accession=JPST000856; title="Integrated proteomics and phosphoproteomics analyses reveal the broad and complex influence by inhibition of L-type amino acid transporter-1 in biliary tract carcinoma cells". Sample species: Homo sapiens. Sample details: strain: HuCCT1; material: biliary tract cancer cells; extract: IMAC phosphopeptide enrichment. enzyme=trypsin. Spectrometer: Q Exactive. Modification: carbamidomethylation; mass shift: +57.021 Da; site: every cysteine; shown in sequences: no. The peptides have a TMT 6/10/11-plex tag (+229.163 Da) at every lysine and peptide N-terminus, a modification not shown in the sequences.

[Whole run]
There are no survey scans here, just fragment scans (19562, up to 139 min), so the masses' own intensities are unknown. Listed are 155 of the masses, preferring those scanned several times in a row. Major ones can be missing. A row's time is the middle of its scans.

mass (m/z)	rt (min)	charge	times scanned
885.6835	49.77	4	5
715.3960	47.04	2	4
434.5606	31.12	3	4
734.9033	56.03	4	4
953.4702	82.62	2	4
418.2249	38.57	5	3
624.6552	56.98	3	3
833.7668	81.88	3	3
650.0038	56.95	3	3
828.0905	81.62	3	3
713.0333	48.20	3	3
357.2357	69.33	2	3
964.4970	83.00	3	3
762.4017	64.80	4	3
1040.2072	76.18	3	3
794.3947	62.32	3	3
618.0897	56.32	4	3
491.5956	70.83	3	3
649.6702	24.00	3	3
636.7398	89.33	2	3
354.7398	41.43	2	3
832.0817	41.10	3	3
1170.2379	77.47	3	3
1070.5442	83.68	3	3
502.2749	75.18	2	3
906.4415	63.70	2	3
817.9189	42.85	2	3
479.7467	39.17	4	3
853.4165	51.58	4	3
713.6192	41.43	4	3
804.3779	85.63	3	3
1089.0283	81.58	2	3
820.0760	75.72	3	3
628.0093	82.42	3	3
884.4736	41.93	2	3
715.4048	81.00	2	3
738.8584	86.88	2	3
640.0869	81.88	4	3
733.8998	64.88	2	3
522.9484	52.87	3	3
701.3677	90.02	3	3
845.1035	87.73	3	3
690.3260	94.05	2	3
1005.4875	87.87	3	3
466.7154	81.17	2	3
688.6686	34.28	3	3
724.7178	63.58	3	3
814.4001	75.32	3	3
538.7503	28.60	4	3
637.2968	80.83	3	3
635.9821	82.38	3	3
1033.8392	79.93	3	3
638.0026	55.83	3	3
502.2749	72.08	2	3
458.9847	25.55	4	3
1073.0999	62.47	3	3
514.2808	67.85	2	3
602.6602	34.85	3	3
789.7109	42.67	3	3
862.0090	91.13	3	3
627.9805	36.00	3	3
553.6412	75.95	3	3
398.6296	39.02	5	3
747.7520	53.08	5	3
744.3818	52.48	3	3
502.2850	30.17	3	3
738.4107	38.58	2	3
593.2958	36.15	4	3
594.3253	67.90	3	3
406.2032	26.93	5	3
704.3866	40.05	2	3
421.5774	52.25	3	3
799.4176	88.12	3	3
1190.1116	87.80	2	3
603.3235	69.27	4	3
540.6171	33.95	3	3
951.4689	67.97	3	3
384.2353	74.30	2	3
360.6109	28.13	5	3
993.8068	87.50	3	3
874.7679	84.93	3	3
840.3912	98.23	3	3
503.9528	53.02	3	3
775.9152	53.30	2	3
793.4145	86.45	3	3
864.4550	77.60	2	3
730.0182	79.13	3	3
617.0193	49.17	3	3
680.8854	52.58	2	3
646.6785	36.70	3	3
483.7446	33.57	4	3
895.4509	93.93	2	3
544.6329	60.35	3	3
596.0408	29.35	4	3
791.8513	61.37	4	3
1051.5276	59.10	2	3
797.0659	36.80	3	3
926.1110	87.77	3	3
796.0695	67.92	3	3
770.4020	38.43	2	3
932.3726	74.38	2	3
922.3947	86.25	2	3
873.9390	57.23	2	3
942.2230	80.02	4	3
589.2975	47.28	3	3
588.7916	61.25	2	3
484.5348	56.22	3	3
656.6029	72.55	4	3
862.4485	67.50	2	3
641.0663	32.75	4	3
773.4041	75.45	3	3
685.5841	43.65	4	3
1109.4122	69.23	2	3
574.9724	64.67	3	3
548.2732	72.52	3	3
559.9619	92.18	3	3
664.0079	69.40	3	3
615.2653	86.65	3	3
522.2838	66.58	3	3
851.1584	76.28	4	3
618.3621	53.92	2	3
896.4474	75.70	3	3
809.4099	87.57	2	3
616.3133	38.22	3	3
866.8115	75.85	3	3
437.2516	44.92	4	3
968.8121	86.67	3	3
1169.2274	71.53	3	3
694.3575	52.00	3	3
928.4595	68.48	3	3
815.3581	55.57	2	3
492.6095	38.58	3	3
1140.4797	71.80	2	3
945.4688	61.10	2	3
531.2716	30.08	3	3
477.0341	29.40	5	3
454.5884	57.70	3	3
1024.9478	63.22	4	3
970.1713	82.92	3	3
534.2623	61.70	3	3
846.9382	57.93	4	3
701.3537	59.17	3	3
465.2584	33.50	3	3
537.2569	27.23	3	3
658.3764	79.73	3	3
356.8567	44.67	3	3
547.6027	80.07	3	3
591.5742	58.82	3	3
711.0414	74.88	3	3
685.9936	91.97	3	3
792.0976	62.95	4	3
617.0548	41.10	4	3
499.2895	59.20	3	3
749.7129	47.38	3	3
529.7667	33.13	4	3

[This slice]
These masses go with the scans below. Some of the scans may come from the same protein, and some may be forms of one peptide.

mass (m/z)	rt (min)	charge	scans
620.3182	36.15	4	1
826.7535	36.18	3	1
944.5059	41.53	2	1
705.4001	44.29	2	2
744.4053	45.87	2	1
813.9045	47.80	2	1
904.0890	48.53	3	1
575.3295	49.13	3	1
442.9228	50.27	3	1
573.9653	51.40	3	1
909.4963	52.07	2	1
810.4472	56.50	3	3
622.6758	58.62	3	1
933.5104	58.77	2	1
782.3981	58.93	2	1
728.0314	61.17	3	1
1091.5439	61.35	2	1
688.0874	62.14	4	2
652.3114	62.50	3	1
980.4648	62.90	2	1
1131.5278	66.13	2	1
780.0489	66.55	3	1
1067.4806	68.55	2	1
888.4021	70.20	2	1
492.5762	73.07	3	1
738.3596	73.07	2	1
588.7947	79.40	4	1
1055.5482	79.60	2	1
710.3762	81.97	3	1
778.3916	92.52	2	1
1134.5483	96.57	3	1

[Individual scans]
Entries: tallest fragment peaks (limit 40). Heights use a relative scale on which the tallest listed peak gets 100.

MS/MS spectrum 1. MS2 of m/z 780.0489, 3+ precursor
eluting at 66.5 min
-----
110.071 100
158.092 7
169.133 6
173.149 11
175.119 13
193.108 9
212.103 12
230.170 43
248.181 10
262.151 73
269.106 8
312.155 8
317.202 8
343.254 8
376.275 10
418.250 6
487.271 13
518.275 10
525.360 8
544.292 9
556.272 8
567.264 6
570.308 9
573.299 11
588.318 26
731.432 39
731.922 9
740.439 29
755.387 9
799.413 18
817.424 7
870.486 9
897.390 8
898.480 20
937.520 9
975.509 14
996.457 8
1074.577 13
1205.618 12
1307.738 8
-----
Suggested sequence: STS[+79.9663]TPNVHMVSTTLPVDSR
Certainty: 50%
Not ruled out: STST[+79.9663]PNVHMVSTTLPVDSR, probability 50%
The site of the modification is ambiguous.
Source protein: RAF proto-oncogene serine/threonine-protein kinase (RAF1, P04049)
Interpreted peaks, assuming the first:
y1 175.12
y2 262.15
y5 573.30
y9 975.51
y10 1074.58
y11 1205.62
b1 317.20
b2 418.25
b6 897.39
b7 996.46
b8²⁺ 567.26
y1-NH3 158.09
y5-NH3 556.27
b3-H3PO4 487.27
b4-H3PO4 588.32
b6-H3PO4 799.41
b7-H3PO4 898.48
b8-H3PO4²⁺ 518.28
internal PN 212.10
internal HM 269.11
internal PVD 312.16
Imm-H 110.07
intact tag 230.17

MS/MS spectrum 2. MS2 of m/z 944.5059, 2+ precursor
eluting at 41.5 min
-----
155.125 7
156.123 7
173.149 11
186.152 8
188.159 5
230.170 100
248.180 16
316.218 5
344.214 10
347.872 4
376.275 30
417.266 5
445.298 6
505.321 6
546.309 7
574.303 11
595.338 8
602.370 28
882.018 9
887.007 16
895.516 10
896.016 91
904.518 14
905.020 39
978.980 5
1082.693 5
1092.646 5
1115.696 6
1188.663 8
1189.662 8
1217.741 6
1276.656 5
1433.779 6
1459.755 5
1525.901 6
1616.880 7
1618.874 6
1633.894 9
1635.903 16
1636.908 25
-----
Suggested sequence: NTETSKS[+79.9663]PEK
Certainty: 70%
Not ruled out: NTETS[+79.9663]KSPEK, probability 20%; NTET[+79.9663]SKSPEK, probability 5%
The site of the modification is ambiguous.
Source protein: AP-3 complex subunit delta-1 (AP3D1, O14617)
Interpreted peaks, assuming the first:
y1 376.28
y2 505.32
y3 602.37
b1 344.21
b3 574.30
b7-H3PO4 1188.66
a1 316.22
a2 417.27
a3 546.31
precursor-H3PO4²⁺ 895.52
intact tag 230.17
b7-H3PO4 iso1 1189.66

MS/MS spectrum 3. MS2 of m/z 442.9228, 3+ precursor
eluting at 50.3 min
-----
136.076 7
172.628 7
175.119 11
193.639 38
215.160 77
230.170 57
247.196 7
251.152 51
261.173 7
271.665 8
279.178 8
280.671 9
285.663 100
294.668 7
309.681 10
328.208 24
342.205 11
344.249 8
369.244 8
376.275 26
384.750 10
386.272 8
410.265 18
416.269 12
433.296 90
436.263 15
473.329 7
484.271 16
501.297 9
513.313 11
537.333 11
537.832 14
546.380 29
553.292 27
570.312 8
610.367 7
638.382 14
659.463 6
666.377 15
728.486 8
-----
Suggested sequence: RDS[+79.9663]IIGK
Certainty: 99%
Source protein: Ras GTPase-activating protein 3 (RASA3, Q14644)
Interpreted peaks:
y1 376.28
y2 433.30
y3 546.38
y4 659.46
b1 386.27
b1²⁺ 193.64
b2 501.30
b2²⁺ 251.15
y2-NH3 416.27
y5-H3PO4 728.49
b2-NH3 484.27
b3-H3PO4²⁺ 285.66
b4-H3PO4²⁺ 342.21
precursor-H3PO4³⁺ 410.27
intact tag 230.17

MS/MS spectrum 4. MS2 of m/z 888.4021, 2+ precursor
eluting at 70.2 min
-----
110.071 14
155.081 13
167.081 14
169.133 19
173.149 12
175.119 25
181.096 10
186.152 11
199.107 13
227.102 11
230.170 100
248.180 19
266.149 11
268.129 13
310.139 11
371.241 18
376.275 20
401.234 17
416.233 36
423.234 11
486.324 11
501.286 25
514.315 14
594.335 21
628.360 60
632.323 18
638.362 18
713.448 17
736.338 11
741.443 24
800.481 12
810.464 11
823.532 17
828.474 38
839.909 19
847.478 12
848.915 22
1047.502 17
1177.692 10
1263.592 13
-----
Suggested sequence: ADFSPFGNSQGPS[+79.9663]R
Certainty: 40%
Not ruled out: ADFS[+79.9663]PFGNSQGPSR, probability 20%
The site of the modification is ambiguous.
Source protein: Rab3 GTPase-activating protein non-catalytic subunit (RAB3GAP2, Q9H2M9), if the peptide is right
Interpreted peaks, assuming the first:
y1 175.12
b2 416.23
b4-H2O 632.32
b8-H2O 1047.50
b10-NH3 1263.59
intact tag 230.17

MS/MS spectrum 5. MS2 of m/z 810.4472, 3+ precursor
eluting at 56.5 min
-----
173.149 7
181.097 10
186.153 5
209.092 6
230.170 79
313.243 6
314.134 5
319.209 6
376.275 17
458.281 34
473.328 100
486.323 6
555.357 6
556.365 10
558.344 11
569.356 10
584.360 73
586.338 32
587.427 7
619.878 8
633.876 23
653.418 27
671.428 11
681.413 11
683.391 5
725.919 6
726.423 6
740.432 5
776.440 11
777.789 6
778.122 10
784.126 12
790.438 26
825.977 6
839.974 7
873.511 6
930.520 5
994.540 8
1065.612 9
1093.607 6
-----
Suggested sequence: KMTSNFPVDLSDYPK
Certainty: 40%
Not ruled out: MAEM[+15.9949]RPPLIETSINQPK, probability 10%
The evidence is split between these peptides.
Source protein: Apolipoprotein B-100 (APOB, P04114), if the peptide is right
Interpreted peaks, assuming the first:
y1 376.28
y2 473.33
b1 587.43
b11²⁺ 839.97
intact tag 230.17

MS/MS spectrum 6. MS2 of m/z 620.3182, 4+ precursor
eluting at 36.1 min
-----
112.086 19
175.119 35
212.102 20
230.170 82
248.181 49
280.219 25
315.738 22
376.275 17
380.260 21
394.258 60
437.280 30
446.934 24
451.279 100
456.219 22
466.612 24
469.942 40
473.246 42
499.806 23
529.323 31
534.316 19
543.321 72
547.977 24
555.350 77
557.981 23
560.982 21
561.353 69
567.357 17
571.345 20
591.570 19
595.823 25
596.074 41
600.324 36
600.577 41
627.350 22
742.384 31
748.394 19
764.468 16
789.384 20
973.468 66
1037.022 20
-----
Suggested sequence: KAENPSPRS[+79.9663]PSSQTPNSR
Certainty: 65%
Not ruled out: KAENPS[+79.9663]PRSPSSQTPNSR, probability 35%
The site of the modification is ambiguous.
Source protein: Denticleless protein homolog (DTL, Q9NZJ0)
Interpreted peaks, assuming the first:
y1 175.12
y4 473.25
y7 789.38
y9 973.47
b3²⁺ 394.26
b4²⁺ 451.28
b5²⁺ 499.81
b6²⁺ 543.32
b8³⁺ 446.93
y4-NH3 456.22
b6-H2O²⁺ 534.32
precursor-H3PO4⁴⁺ 595.82
Imm-R-NH3 112.09
intact tag 230.17
precursor-H3PO4⁴⁺ iso1 596.07

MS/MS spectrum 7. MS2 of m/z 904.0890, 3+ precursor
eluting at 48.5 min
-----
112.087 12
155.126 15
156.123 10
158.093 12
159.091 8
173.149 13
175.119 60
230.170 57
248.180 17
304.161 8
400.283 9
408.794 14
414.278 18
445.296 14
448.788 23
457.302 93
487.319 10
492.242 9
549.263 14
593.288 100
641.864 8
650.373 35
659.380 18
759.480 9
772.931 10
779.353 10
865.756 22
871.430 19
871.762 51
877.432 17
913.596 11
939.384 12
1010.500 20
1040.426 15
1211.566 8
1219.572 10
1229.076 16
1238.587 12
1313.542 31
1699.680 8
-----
Suggested sequence: TRKS[+79.9663]PSSDSWTCADTSTER
Certainty: 98%
Source protein: ADP-ribosylation factor GTPase-activating protein 1 (ARFGAP1, Q8N6T3)
Interpreted peaks:
y1 175.12
y2 304.16
y4 492.24
y5 593.29
y7 779.35
y8 939.38
y9 1040.43
y11 1313.54
y15 1699.68
b2 487.32
y1-NH3 158.09
b3-NH3²⁺ 414.28
b4-H3PO4 913.60
b4-H3PO4²⁺ 457.30
b8-H3PO4²⁺ 650.37
b11-H2O²⁺ 877.43
b14-H3PO4²⁺ 1010.50
precursor-H3PO4³⁺ 871.43
Imm-R-NH3 112.09
Imm-W 159.09
intact tag 230.17
precursor-H3PO4³⁺ iso1 871.76

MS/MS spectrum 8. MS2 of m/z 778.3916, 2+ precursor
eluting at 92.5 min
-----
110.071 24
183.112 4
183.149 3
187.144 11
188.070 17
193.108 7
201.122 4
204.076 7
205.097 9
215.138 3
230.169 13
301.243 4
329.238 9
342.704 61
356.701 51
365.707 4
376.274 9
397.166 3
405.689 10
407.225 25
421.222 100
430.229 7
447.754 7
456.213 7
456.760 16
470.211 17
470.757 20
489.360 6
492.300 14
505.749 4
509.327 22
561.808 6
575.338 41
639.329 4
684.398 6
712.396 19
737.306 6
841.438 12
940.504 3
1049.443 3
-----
Suggested sequence: VYT[+79.9663]HEVVTLW
Certainty: 50%
Source protein: Cyclin-dependent kinase 1 (CDK1, P06493), if the peptide is right
Interpreted peaks:
y1 205.10
b1 329.24
b2 492.30
b5²⁺ 470.21
b3-H3PO4 575.34
b4-H3PO4 712.40
b5-H3PO4 841.44
b5-H3PO4²⁺ 421.22
b6-H3PO4 940.50
b6-H3PO4²⁺ 470.76
a1 301.24
internal VT-H2O 183.11
internal TL-CO 187.14
internal VT 201.12
internal TL 215.14
Imm-H 110.07
intact tag 230.17

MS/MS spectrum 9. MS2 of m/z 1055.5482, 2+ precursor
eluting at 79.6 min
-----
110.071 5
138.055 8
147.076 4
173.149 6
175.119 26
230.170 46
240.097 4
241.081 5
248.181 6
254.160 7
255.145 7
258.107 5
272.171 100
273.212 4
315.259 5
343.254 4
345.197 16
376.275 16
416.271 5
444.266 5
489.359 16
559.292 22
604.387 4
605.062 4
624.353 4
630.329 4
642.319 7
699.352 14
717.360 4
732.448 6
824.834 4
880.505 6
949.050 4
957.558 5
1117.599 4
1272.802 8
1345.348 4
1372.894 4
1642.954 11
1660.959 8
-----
Suggested sequence: DVDASPS[+79.9663]PLSVQDLK selected as M+1
Certainty: 70%
Not ruled out: DVDASPSPLS[+79.9663]VQDLK selected as M+1, probability 25%; DVDAS[+79.9663]PSPLSVQDLK selected as M+1, probability 5%
The site of the modification is ambiguous.
Source protein: SURP and G-patch domain-containing protein 1 (SUGP1, Q8IWZ8)
Interpreted peaks, assuming the first:
y1 376.28
y2 489.36
y3 604.39
y4 732.45
b1 345.20
b2 444.27
b3 559.29
b4 630.33
b5 717.36
b5-H2O 699.35
a2 416.27
intact tag 230.17

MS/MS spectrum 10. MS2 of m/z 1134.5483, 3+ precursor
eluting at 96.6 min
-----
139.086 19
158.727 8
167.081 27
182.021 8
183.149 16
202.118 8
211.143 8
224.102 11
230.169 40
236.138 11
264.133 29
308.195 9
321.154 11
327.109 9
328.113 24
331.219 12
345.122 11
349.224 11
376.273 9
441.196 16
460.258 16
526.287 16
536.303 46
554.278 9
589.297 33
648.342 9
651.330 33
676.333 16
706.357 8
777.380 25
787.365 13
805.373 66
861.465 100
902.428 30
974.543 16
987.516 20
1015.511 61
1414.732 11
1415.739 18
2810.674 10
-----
Suggested sequence: TEESEPLPSCPGS[+79.9663]PPLPDDLLPLDCK
Certainty: 65%
Not ruled out: TEESEPLPS[+79.9663]CPGSPPLPDDLLPLDCK, probability 35%
The site of the modification is ambiguous.
Source protein: STAGA complex 65 subunit gamma (SUPT7L, O94864)
Interpreted peaks, assuming the first:
y1 376.27
y2 536.30
y3 651.33
y5 861.47
y6 974.54
y10 1414.73
b1 331.22
b2 460.26
b3 589.30
b4 676.33
b5 805.37
b6 902.43
b7 1015.51
b5-H2O 787.37
a5 777.38
a7 987.52
internal PL-CO 183.15
internal PL 211.14
internal PLP 308.20
internal PSC-H2O 327.11
internal PDD 328.11
internal PSC 345.12
internal LPDD 441.20
internal PDDLL 554.28
intact tag 230.17
y10 iso1 1415.74

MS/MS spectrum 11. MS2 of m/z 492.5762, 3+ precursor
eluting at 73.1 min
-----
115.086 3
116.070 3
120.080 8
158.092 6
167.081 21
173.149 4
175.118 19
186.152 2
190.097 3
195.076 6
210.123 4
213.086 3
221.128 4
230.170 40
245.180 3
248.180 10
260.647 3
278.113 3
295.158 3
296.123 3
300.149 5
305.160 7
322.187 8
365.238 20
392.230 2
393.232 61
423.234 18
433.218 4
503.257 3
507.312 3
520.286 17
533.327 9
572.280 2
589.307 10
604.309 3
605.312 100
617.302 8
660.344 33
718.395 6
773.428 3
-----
Suggested sequence: YPDIAS[+79.9663]PTFR
Certainty: 99%
Source protein: Neuron navigator 3 (NAV3, Q8IVL0)
Interpreted peaks:
y1 175.12
y2 322.19
y3 423.23
y4 520.29
y4²⁺ 260.65
b1 393.23
b3 605.31
b4 718.40
y1-NH3 158.09
y2-NH3 305.16
y4-NH3 503.26
y5-H3PO4 589.31
y5-H3PO4²⁺ 295.16
y6-H3PO4 660.34
y7-H3PO4 773.43
a1 365.24
internal PD 213.09
Imm-F 120.08
intact tag 230.17

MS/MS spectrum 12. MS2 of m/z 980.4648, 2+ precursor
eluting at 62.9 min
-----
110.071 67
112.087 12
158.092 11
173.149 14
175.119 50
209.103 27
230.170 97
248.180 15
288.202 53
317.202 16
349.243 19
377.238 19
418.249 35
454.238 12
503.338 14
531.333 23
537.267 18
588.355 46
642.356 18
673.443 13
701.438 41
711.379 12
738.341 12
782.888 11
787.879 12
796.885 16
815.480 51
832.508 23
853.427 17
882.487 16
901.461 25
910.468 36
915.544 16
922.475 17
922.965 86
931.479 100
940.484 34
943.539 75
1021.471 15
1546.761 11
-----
Suggested sequence: FCSNSGRLS[+79.9663]GPAELR
Certainty: 95%
Source protein: Melanoma inhibitory activity protein 2 (MIA2, Q96PC5)
Interpreted peaks:
y1 175.12
y2 288.20
y6 642.36
b1 377.24
b2 537.27
b4 738.34
y1-NH3 158.09
y7-H3PO4 711.38
b7-NH3 1021.47
b13-H3PO4²⁺ 787.88
a1 349.24
precursor-H3PO4²⁺ 931.48
Imm-R-NH3 112.09
intact tag 230.17

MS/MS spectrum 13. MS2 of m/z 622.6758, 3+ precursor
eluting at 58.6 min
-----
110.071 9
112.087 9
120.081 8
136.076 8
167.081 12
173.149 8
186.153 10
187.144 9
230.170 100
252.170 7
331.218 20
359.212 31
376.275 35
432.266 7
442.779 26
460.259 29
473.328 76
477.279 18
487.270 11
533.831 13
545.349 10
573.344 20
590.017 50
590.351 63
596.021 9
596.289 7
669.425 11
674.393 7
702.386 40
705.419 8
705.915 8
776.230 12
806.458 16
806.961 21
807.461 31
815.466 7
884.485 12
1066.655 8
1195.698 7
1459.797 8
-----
Suggested sequence: ETIELS[+79.9663]PTGRPK
Certainty: 99%
Source protein: Lymphoid-specific helicase (HELLS, Q9NRZ9)
Interpreted peaks:
y1 376.28
y2 473.33
y6²⁺ 442.78
b1 359.21
b2 460.26
b3 573.34
b4 702.39
b5 815.47
y4-NH3 669.43
y8-H3PO4 1066.66
y8-H3PO4²⁺ 533.83
y9-H3PO4 1195.70
y11-H3PO4²⁺ 705.42
b6-H3PO4 884.49
a1 331.22
a2 432.27
a3 545.35
a4 674.39
precursor-H3PO4³⁺ 590.02
Imm-R-NH3 112.09
intact tag 230.17
precursor-H3PO4³⁺ iso1 590.35
y11-H3PO4²⁺ iso1 705.92

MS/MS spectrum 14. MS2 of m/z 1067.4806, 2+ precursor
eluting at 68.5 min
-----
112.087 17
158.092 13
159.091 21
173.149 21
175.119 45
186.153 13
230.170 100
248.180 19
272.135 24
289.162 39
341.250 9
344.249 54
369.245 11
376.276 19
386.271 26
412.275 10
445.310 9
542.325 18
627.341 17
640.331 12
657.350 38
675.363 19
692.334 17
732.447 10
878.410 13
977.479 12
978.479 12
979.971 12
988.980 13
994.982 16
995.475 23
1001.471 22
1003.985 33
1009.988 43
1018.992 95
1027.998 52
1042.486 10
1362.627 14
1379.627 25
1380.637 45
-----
Suggested sequence: RSS[+79.9663]DSWEVWGSASTNR
Certainty: 75%
Not ruled out: RS[+79.9663]SDSWEVWGSASTNR, probability 20%
The site of the modification is ambiguous.
Source protein: ADP-ribosylation factor GTPase-activating protein 1 (ARFGAP1, Q8N6T3)
Interpreted peaks, assuming the first:
y1 175.12
y2 289.16
y7 692.33
y8 878.41
y9 977.48
y12 1379.63
b1 386.27
y1-NH3 158.09
y2-NH3 272.14
b3-H3PO4 542.33
b4-H3PO4 657.35
a2 445.31
Imm-R-NH3 112.09
Imm-W 159.09
intact tag 230.17
y9 iso1 978.48

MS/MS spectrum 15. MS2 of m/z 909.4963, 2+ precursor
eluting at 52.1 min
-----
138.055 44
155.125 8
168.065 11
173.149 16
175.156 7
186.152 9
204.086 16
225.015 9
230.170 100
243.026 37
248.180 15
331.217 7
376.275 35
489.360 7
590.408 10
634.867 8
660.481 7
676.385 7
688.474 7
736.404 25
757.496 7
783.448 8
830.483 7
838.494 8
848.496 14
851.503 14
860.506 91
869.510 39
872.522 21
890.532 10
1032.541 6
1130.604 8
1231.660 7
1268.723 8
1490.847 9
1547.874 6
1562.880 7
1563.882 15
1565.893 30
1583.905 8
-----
Suggested sequence: TKS[+79.9663]DEETLK
Certainty: 99%
Source protein: Replication factor C subunit 1 (RFC1, P35251)
Interpreted peaks:
y1 376.28
y2 489.36
y3 590.41
y5 848.50
b1 331.22
b2 688.47
y5-H2O 830.48
y7-H3PO4 1032.54
b3-H3PO4 757.50
b4-H3PO4 872.52
b6-H3PO4 1130.60
b7-H3PO4 1231.66
a2 660.48
precursor-H3PO4²⁺ 860.51
intact tag 230.17

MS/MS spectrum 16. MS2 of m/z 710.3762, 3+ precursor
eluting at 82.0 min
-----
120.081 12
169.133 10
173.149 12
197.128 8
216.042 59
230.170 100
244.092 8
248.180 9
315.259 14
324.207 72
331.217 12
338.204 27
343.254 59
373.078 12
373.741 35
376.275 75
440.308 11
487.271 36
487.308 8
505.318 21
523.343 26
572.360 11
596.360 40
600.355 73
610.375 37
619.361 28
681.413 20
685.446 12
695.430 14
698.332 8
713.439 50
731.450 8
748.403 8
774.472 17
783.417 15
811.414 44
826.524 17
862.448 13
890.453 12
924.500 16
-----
Suggested sequence: TSS[+79.9663]LLILTENENEK
Certainty: 60%
Not ruled out: TS[+79.9663]SLLILTENENEK, probability 40%
The site of the modification is ambiguous.
Source protein: Serine/threonine-protein kinase MRCK beta (CDC42BPB, Q9Y5S2)
Interpreted peaks, assuming the first:
y1 376.28
y2 505.32
y3 619.36
y4 748.40
y5 862.45
b1 331.22
b4 698.33
b5 811.41
b6 924.50
y2-H2O 487.31
b3-H3PO4 487.27
b4-H3PO4 600.36
b5-H3PO4 713.44
b6-H3PO4 826.52
a5 783.42
intact tag 230.17

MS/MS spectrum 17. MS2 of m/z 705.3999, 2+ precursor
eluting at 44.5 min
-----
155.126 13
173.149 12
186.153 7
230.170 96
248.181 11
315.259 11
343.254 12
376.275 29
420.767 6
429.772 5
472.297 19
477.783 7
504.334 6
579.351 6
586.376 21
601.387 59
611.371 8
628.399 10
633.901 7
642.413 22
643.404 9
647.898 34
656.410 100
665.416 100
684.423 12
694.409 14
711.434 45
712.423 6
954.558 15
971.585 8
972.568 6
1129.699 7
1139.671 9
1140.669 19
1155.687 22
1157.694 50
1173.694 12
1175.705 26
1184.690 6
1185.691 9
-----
Suggested sequence: LERT[+79.9663]PQK
Certainty: 99%
Source protein: Replication factor C subunit 1 (RFC1, P35251)
Interpreted peaks:
y1 376.28
y2 504.33
y3 601.39
b1 343.25
b2 472.30
b3 628.40
y4-H3PO4 684.42
y5-H3PO4²⁺ 420.77
b3-NH3 611.37
b4-H3PO4 711.43
a1 315.26
precursor-H3PO4²⁺ 656.41
intact tag 230.17

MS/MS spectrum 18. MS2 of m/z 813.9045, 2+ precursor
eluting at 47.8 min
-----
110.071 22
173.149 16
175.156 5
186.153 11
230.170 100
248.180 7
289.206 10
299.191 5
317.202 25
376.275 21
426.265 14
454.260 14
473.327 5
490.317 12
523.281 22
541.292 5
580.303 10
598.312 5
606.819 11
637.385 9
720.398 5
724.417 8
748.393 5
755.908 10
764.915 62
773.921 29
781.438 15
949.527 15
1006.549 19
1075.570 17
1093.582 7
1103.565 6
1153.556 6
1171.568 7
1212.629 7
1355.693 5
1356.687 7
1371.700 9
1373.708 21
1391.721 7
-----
Suggested sequence: SHS[+79.9663]GPAGSFNK
Certainty: 99%
Source protein: ERBB receptor feedback inhibitor 1 (ERRFI1, Q9UJM3)
Interpreted peaks:
y1 376.28
y2 490.32
y3 637.39
y4 724.42
y5 781.44
y7 949.53
y8 1006.55
b1 317.20
b2 454.26
y9-H3PO4 1075.57
y10-H3PO4 1212.63
y10-H3PO4²⁺ 606.82
b3-H3PO4 523.28
b4-H3PO4 580.30
b6-H3PO4 748.39
b10-H3PO4 1153.56
a1 289.21
a2 426.27
precursor-H3PO4²⁺ 764.92
Imm-H 110.07
intact tag 230.17

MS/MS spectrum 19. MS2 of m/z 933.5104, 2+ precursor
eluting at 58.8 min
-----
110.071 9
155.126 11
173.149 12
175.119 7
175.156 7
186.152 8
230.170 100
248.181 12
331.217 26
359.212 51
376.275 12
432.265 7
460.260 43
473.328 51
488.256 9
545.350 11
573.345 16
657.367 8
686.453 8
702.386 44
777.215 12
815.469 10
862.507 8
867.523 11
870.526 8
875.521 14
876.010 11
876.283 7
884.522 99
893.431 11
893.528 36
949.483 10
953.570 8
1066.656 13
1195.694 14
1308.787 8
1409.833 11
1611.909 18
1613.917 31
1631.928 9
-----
Same neutral mass as scan 13, at another charge and at about the same time. Recurring here: that scan's b1, b2, b3, b4, b5, y1 and y2.
Suggested sequence: ETIELS[+79.9663]PTGRPK
Certainty: 85%
Not ruled out: ETIELSPT[+79.9663]GRPK, probability 10%
The site of the modification is ambiguous.
Source protein: Lymphoid-specific helicase (HELLS, Q9NRZ9)
Interpreted peaks, assuming the first:
y1 376.28
y2 473.33
y4 686.45
b1 359.21
b2 460.26
b3 573.35
b4 702.39
b5 815.47
y6-NH3 867.52
y7-H3PO4 953.57
y8-H3PO4 1066.66
y9-H3PO4 1195.69
y10-H3PO4 1308.79
y11-H3PO4 1409.83
a1 331.22
a2 432.27
a3 545.35
precursor-H3PO4²⁺ 884.52
intact tag 230.17

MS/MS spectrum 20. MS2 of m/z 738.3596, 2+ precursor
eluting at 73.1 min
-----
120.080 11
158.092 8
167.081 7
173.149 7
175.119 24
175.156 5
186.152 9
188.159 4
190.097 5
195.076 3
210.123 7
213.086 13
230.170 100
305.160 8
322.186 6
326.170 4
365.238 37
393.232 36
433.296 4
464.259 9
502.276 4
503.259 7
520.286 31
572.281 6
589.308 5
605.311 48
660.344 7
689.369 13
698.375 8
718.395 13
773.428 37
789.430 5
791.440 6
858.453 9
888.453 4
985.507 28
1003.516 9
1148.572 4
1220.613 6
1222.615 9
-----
Same neutral mass as scan 11, in a different charge state and at about the same time. Recurring here: scan 11's b1, b3, b4, y1, y2 and y4.
Suggested sequence: YPDIAS[+79.9663]PTFR
Certainty: 99%
Source protein: Neuron navigator 3 (NAV3, Q8IVL0)
Interpreted peaks:
y1 175.12
y2 322.19
y4 520.29
b1 393.23
b3 605.31
b4 718.40
b5 789.43
y1-NH3 158.09
y2-NH3 305.16
y4-H2O 502.28
y4-NH3 503.26
y5-H3PO4 589.31
y6-H3PO4 660.34
y7-H3PO4 773.43
y8-H3PO4 888.45
y9-H3PO4 985.51
b6-H3PO4 858.45
a1 365.24
precursor-H3PO4²⁺ 689.37
internal PD 213.09
internal PDI 326.17
Imm-F 120.08
intact tag 230.17

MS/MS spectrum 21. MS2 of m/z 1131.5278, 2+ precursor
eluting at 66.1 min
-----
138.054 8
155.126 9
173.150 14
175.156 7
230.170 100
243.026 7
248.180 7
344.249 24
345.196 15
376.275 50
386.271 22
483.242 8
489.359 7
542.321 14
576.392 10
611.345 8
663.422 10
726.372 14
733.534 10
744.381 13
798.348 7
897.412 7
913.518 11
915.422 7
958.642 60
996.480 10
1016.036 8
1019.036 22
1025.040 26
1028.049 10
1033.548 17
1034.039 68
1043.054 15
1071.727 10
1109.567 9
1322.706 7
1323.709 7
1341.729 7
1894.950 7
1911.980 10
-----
Suggested sequence: RSS[+79.9663]SDEQGLS[+79.9663]YSSLK
Certainty: 40%
Not ruled out: RSSS[+79.9663]DEQGLS[+79.9663]YSSLK, probability 20%; RS[+79.9663]SSDEQGLS[+79.9663]YSSLK, probability 20%; RSS[+79.9663]SDEQGLSY[+79.9663]SSLK, probability 5%
The site of the modification is ambiguous.
Source protein: Interleukin-1 receptor accessory protein (IL1RAP, Q9NPH3)
Interpreted peaks, assuming the first:
y1 376.28
y2 489.36
y3 576.39
y4 663.42
b1 386.27
y10-H3PO4 1322.71
b3-H3PO4 542.32
b5-H3PO4 744.38
intact tag 230.17
y10-H3PO4 iso1 1323.71

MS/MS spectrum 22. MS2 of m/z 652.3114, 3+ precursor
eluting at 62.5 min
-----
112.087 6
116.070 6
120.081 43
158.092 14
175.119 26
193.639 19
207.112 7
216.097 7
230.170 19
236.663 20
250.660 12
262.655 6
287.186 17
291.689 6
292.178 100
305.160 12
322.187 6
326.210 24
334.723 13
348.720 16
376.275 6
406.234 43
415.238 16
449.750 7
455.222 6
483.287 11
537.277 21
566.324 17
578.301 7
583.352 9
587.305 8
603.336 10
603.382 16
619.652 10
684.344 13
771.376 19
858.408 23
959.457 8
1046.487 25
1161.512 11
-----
Suggested sequence: RNT[+79.9663]IDSTSSFSQFR
Certainty: 99%
Source protein: CDK5 and ABL1 enzyme substrate 1 (CABLES1, Q8TDN4)
Interpreted peaks:
y1 175.12
y2 322.19
y4 537.28
y5 684.34
y6 771.38
y7 858.41
y8 959.46
y9 1046.49
y10 1161.51
b1²⁺ 193.64
b2²⁺ 250.66
b5²⁺ 455.22
y1-NH3 158.09
y2-NH3 305.16
b2-NH3 483.29
b3-H3PO4 583.35
b3-H3PO4²⁺ 292.18
b4-H3PO4²⁺ 348.72
b5-H3PO4²⁺ 406.23
b6-H3PO4²⁺ 449.75
b9-H3PO4²⁺ 587.31
precursor-H3PO4³⁺ 619.65
internal SQ 216.10
Imm-R-NH3 112.09
Imm-F 120.08
intact tag 230.17

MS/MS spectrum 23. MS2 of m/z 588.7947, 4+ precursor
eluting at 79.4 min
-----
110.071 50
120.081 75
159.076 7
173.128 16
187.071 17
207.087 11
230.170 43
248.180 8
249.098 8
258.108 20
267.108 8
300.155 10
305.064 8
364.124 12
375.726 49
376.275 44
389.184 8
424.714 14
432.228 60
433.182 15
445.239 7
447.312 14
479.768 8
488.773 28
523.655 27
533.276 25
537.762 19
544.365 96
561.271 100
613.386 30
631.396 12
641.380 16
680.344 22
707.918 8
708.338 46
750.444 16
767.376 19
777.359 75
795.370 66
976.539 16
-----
Suggested sequence: SDEFSLADALPEHS[+79.9663]PAK
Certainty: 99%
Source protein: MAPK-interacting and spindle-stabilizing protein-like (MAPK1IP1L, Q8NDC0)
Interpreted peaks:
y1 376.28
y2 447.31
y3 544.37
y5²⁺ 424.71
y7²⁺ 537.76
b2 432.23
b3 561.27
b4 708.34
b5 795.37
y4-H3PO4 613.39
y5-H3PO4 750.44
y5-H3PO4²⁺ 375.73
y7-H3PO4 976.54
y7-H3PO4²⁺ 488.77
b5-H2O 777.36
a3 533.28
a4 680.34
a5 767.38
internal AD-CO 159.08
internal AD 187.07
internal EH-H2O 249.10
internal ADA 258.11
internal EH 267.11
internal LAD 300.16
internal HS[+79.9663] 305.06
Imm-H 110.07
Imm-F 120.08
intact tag 230.17

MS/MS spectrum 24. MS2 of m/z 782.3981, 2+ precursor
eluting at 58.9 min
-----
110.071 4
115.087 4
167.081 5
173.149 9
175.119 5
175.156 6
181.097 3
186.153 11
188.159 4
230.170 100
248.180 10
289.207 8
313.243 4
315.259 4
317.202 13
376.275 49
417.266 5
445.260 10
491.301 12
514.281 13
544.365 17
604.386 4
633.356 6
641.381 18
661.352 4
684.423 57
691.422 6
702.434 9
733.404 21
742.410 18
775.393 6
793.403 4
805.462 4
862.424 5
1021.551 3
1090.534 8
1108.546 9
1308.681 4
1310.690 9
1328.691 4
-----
Suggested sequence: SQS[+79.9663]FNSIDK
Certainty: 99%
Source protein: Neuron navigator 3 (NAV3, Q8IVL0)
Interpreted peaks:
y1 376.28
y2 491.30
y3 604.39
y4 691.42
y5 805.46
b1 317.20
b2 445.26
y7-H3PO4 1021.55
b3-H3PO4 514.28
b4-H3PO4 661.35
b5-H3PO4 775.39
b6-H3PO4 862.42
b8-H3PO4 1090.53
a1 289.21
a2 417.27
precursor-H3PO4²⁺ 733.40
intact tag 230.17

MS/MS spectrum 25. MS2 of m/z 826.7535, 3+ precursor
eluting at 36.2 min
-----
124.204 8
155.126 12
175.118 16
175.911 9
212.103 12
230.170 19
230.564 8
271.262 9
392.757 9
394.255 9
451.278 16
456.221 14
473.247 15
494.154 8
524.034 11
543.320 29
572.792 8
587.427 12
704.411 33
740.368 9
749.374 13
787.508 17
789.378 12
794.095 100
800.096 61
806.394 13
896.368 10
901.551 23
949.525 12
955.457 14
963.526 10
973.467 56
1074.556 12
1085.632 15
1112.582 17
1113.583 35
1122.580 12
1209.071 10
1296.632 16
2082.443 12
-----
Suggested sequence: KAENPSPRS[+79.9663]PSSQTPNSR
Certainty: 90%
Source protein: Denticleless protein homolog (DTL, Q9NZJ0)
Interpreted peaks:
y1 175.12
y4 473.25
y7 789.38
y9 973.47
b1 587.43
b3 787.51
b3²⁺ 394.26
b4 901.55
b4²⁺ 451.28
b6 1085.63
b6²⁺ 543.32
y4-NH3 456.22
y9-H2O 955.46
y14-H3PO4²⁺ 740.37
b9-H3PO4²⁺ 704.41
precursor-H3PO4³⁺ 794.10
internal NP 212.10
intact tag 230.17

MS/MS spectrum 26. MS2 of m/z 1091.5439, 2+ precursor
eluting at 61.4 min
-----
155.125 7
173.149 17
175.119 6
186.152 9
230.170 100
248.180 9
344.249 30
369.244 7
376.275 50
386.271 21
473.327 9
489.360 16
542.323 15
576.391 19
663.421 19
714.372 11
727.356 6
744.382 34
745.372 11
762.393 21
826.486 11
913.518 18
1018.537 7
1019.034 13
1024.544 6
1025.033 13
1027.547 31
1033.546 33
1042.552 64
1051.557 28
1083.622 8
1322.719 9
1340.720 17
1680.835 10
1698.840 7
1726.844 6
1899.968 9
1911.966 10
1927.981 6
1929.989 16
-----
Suggested sequence: RSSS[+79.9663]DEQGLSYSSLK
Certainty: 40%
Not ruled out: RSS[+79.9663]SDEQGLSYSSLK, probability 25%; RS[+79.9663]SSDEQGLSYSSLK, probability 20%; RSSSDEQGLS[+79.9663]YSSLK, probability 10%
The site of the modification is ambiguous.
Source protein: Interleukin-1 receptor accessory protein (IL1RAP, Q9NPH3)
Interpreted peaks, assuming the first:
y1 376.28
y2 489.36
y3 576.39
y4 663.42
y5 826.49
y6 913.52
y8 1083.62
y10 1340.72
b1 386.27
y10-H2O 1322.72
y14-H3PO4 1698.84
b5-H3PO4 744.38
precursor-H3PO4²⁺ 1042.55
intact tag 230.17

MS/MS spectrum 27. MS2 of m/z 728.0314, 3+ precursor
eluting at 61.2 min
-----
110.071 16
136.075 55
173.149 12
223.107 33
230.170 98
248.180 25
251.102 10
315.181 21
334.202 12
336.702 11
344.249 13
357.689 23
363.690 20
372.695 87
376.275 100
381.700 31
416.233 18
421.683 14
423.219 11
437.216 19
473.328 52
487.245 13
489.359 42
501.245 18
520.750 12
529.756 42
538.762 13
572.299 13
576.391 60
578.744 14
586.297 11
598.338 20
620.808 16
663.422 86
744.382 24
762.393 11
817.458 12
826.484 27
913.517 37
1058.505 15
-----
Suggested sequence: RSSS[+79.9663]DEQGLSYSSLK
Certainty: 55%
Not ruled out: RSS[+79.9663]SDEQGLSYSSLK, probability 25%; RS[+79.9663]SSDEQGLSYSSLK, probability 15%
The site of the modification is ambiguous.
Source protein: Interleukin-1 receptor accessory protein (IL1RAP, Q9NPH3)
Interpreted peaks, assuming the first:
y1 376.28
y2 489.36
y3 576.39
y4 663.42
y5 826.48
y6 913.52
b5²⁺ 421.68
b8²⁺ 578.74
b4-H3PO4²⁺ 315.18
b5-H3PO4 744.38
b5-H3PO4²⁺ 372.70
b6-H3PO4²⁺ 437.22
b7-H3PO4²⁺ 501.25
b8-H3PO4 1058.51
b8-H3PO4²⁺ 529.76
b9-H3PO4²⁺ 586.30
internal SY-CO 223.11
internal SY 251.10
Imm-Y 136.08
intact tag 230.17

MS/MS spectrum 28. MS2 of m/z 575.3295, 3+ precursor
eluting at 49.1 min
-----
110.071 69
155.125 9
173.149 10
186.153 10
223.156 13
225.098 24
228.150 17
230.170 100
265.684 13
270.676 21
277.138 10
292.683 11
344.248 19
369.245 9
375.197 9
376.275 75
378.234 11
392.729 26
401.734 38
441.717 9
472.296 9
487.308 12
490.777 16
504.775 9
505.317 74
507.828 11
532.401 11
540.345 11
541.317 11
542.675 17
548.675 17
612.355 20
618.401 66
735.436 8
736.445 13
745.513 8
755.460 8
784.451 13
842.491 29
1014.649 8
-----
Suggested sequence: no confident match

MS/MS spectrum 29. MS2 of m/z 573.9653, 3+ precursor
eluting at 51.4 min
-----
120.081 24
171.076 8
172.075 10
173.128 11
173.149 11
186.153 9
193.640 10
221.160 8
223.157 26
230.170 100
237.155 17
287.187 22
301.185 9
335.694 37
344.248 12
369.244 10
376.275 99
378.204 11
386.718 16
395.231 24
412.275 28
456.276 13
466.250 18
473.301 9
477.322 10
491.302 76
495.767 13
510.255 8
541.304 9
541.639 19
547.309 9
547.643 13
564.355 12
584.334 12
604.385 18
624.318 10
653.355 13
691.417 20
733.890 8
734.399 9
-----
Compared with scan 24, this peptide measures about 156.09 Da heavier. The peaks in common include that scan's y1, y2, y3 and y4. Shifted by that mass: scan 24's b1 to 473.30 (b2 here).
Suggested sequence: RSQS[+79.9663]FNSIDK
Certainty: 99%
Source protein: Neuron navigator 3 (NAV3, Q8IVL0)
Interpreted peaks:
y1 376.28
y2 491.30
y3 604.39
y4 691.42
b1²⁺ 193.64
b2 473.30
b2²⁺ 237.16
b3²⁺ 301.19
b2-NH3 456.28
b3-NH3 584.33
b4-H3PO4²⁺ 335.69
b6-H3PO4²⁺ 466.25
precursor-H3PO4³⁺ 541.30
Imm-F 120.08
intact tag 230.17

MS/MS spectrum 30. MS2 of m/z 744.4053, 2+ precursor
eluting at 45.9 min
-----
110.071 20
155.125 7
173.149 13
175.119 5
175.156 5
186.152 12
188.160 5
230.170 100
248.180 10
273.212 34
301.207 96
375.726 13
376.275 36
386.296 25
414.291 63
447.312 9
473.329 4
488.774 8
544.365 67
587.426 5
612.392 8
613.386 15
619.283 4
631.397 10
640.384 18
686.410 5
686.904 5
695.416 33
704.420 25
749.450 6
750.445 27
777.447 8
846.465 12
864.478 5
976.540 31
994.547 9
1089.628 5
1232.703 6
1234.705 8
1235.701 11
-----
Compared with scan 23, the neutral mass is about 864.35 Da lighter. Recurring here: scan 23's y1, y2 and y3.
Suggested sequence: ALPEHS[+79.9663]PAK
Certainty: 99%
Source protein: MAPK-interacting and spindle-stabilizing protein-like (MAPK1IP1L, Q8NDC0)
Interpreted peaks:
y1 376.28
y2 447.31
y3 544.37
b1 301.21
b2 414.29
b4 640.38
b5 777.45
y4-H3PO4 613.39
y5-H3PO4 750.45
y5-H3PO4²⁺ 375.73
y7-H3PO4 976.54
y7-H3PO4²⁺ 488.77
y8-H3PO4 1089.63
b6-H3PO4 846.47
a1 273.21
a2 386.30
a4 612.39
a5 749.45
precursor-H3PO4²⁺ 695.42
Imm-H 110.07
intact tag 230.17

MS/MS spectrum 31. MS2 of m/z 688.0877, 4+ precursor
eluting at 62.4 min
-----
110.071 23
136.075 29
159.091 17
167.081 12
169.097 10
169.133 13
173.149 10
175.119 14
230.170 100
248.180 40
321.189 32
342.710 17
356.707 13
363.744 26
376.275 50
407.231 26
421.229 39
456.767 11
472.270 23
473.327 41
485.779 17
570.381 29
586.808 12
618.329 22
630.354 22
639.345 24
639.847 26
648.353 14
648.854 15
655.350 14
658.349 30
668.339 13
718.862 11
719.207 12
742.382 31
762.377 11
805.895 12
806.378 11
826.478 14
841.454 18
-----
Suggested sequence: RWS[+79.9663]AEVTSSTYSDEDRPPK
Certainty: 99%
Source protein: ERBB receptor feedback inhibitor 1 (ERRFI1, Q9UJM3)
Interpreted peaks:
y1 376.28
y2 473.33
y3 570.38
y4²⁺ 363.74
y6²⁺ 485.78
y8²⁺ 586.81
y9²⁺ 668.34
y10²⁺ 718.86
y11²⁺ 762.38
y12²⁺ 805.90
b3-H3PO4²⁺ 321.19
b4-H3PO4²⁺ 356.71
b5-H3PO4 841.45
b5-H3PO4²⁺ 421.23
Imm-Y 136.08
Imm-W 159.09
intact tag 230.17

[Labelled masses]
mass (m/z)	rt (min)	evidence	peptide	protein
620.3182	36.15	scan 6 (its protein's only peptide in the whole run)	KAENPSPRS[+79.9663]PSSQTPNSR (site uncertain)	DTL (rests on one peptide)
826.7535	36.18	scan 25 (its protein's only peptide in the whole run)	KAENPSPRS[+79.9663]PSSQTPNSR	DTL (rests on one peptide)
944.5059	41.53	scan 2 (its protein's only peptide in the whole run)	NTETSKS[+79.9663]PEK (site uncertain)	AP3D1 (rests on one peptide)
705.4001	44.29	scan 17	LERT[+79.9663]PQK	RFC1
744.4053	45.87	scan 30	ALPEHS[+79.9663]PAK	MAPK1IP1L
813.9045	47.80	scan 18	SHS[+79.9663]GPAGSFNK	ERRFI1
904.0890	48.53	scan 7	TRKS[+79.9663]PSSDSWTCADTSTER	ARFGAP1
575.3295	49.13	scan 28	not assigned	-
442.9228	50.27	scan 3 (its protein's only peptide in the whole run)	RDS[+79.9663]IIGK	RASA3 (rests on one peptide)
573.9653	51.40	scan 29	RSQS[+79.9663]FNSIDK	NAV3
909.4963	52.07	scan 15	TKS[+79.9663]DEETLK	RFC1
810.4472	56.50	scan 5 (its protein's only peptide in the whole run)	KMTSNFPVDLSDYPK (only a guess)	APOB, if the peptide is right (rests on one peptide)
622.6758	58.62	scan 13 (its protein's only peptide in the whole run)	ETIELS[+79.9663]PTGRPK	HELLS (rests on one peptide)
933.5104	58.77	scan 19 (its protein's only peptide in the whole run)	ETIELS[+79.9663]PTGRPK (site uncertain)	HELLS (rests on one peptide)
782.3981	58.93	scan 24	SQS[+79.9663]FNSIDK	NAV3
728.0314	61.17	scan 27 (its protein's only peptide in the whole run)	RSSS[+79.9663]DEQGLSYSSLK (site uncertain)	IL1RAP (rests on one peptide)
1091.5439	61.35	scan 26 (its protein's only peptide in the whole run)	RSSS[+79.9663]DEQGLSYSSLK (site uncertain)	IL1RAP (rests on one peptide)
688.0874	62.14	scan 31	RWS[+79.9663]AEVTSSTYSDEDRPPK	ERRFI1
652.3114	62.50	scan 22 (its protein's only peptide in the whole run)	RNT[+79.9663]IDSTSSFSQFR	CABLES1 (rests on one peptide)
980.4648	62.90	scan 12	FCSNSGRLS[+79.9663]GPAELR	MIA2
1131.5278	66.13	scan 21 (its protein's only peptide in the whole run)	RSS[+79.9663]SDEQGLS[+79.9663]YSSLK (site uncertain)	IL1RAP (rests on one peptide)
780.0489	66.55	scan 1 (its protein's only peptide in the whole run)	STS[+79.9663]TPNVHMVSTTLPVDSR (site uncertain)	RAF1 (rests on one peptide)
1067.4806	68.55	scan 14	RSS[+79.9663]DSWEVWGSASTNR (site uncertain)	ARFGAP1
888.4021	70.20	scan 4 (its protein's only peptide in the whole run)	ADFSPFGNSQGPS[+79.9663]R (only a guess)	RAB3GAP2, if the peptide is right (rests on one peptide)
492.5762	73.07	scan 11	YPDIAS[+79.9663]PTFR	NAV3
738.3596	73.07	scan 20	YPDIAS[+79.9663]PTFR	NAV3
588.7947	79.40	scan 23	SDEFSLADALPEHS[+79.9663]PAK	MAPK1IP1L
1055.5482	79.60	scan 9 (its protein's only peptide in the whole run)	DVDASPS[+79.9663]PLSVQDLK selected as M+1 (site uncertain)	SUGP1 (rests on one peptide)
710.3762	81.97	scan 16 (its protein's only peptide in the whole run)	TSS[+79.9663]LLILTENENEK (site uncertain)	CDC42BPB (rests on one peptide)
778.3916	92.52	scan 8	VYT[+79.9663]HEVVTLW (uncertain)	CDK1, if the peptide is right
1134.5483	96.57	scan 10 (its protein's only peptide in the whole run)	TEESEPLPSCPGS[+79.9663]PPLPDDLLPLDCK (site uncertain)	SUPT7L (rests on one peptide)

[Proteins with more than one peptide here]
- Scans 7 and 14: 2 peptides of ADP-ribosylation factor GTPase-activating protein 1 (ARFGAP1, Q8N6T3). These scans cover residues 340-374 of its 406 residues.
- Scans 11, 20, 24 and 29: 3 peptides of Neuron navigator 3 (NAV3, Q8IVL0). These scans cover residues 272-281 and 1240-1249 of its 2385 residues.
- Scans 15 and 17: 2 peptides of Replication factor C subunit 1 (RFC1, P35251). These scans cover residues 27-35 and 503-509 of its 1148 residues.
- Scans 18 and 31: 2 peptides of ERBB receptor feedback inhibitor 1 (ERRFI1, Q9UJM3). These scans cover residues 249-259 and 300-318 of its 462 residues.
- Scans 23 and 30: 2 peptides of MAPK-interacting and spindle-stabilizing protein-like (MAPK1IP1L, Q8NDC0). These scans cover residues 2-18 of its 245 residues.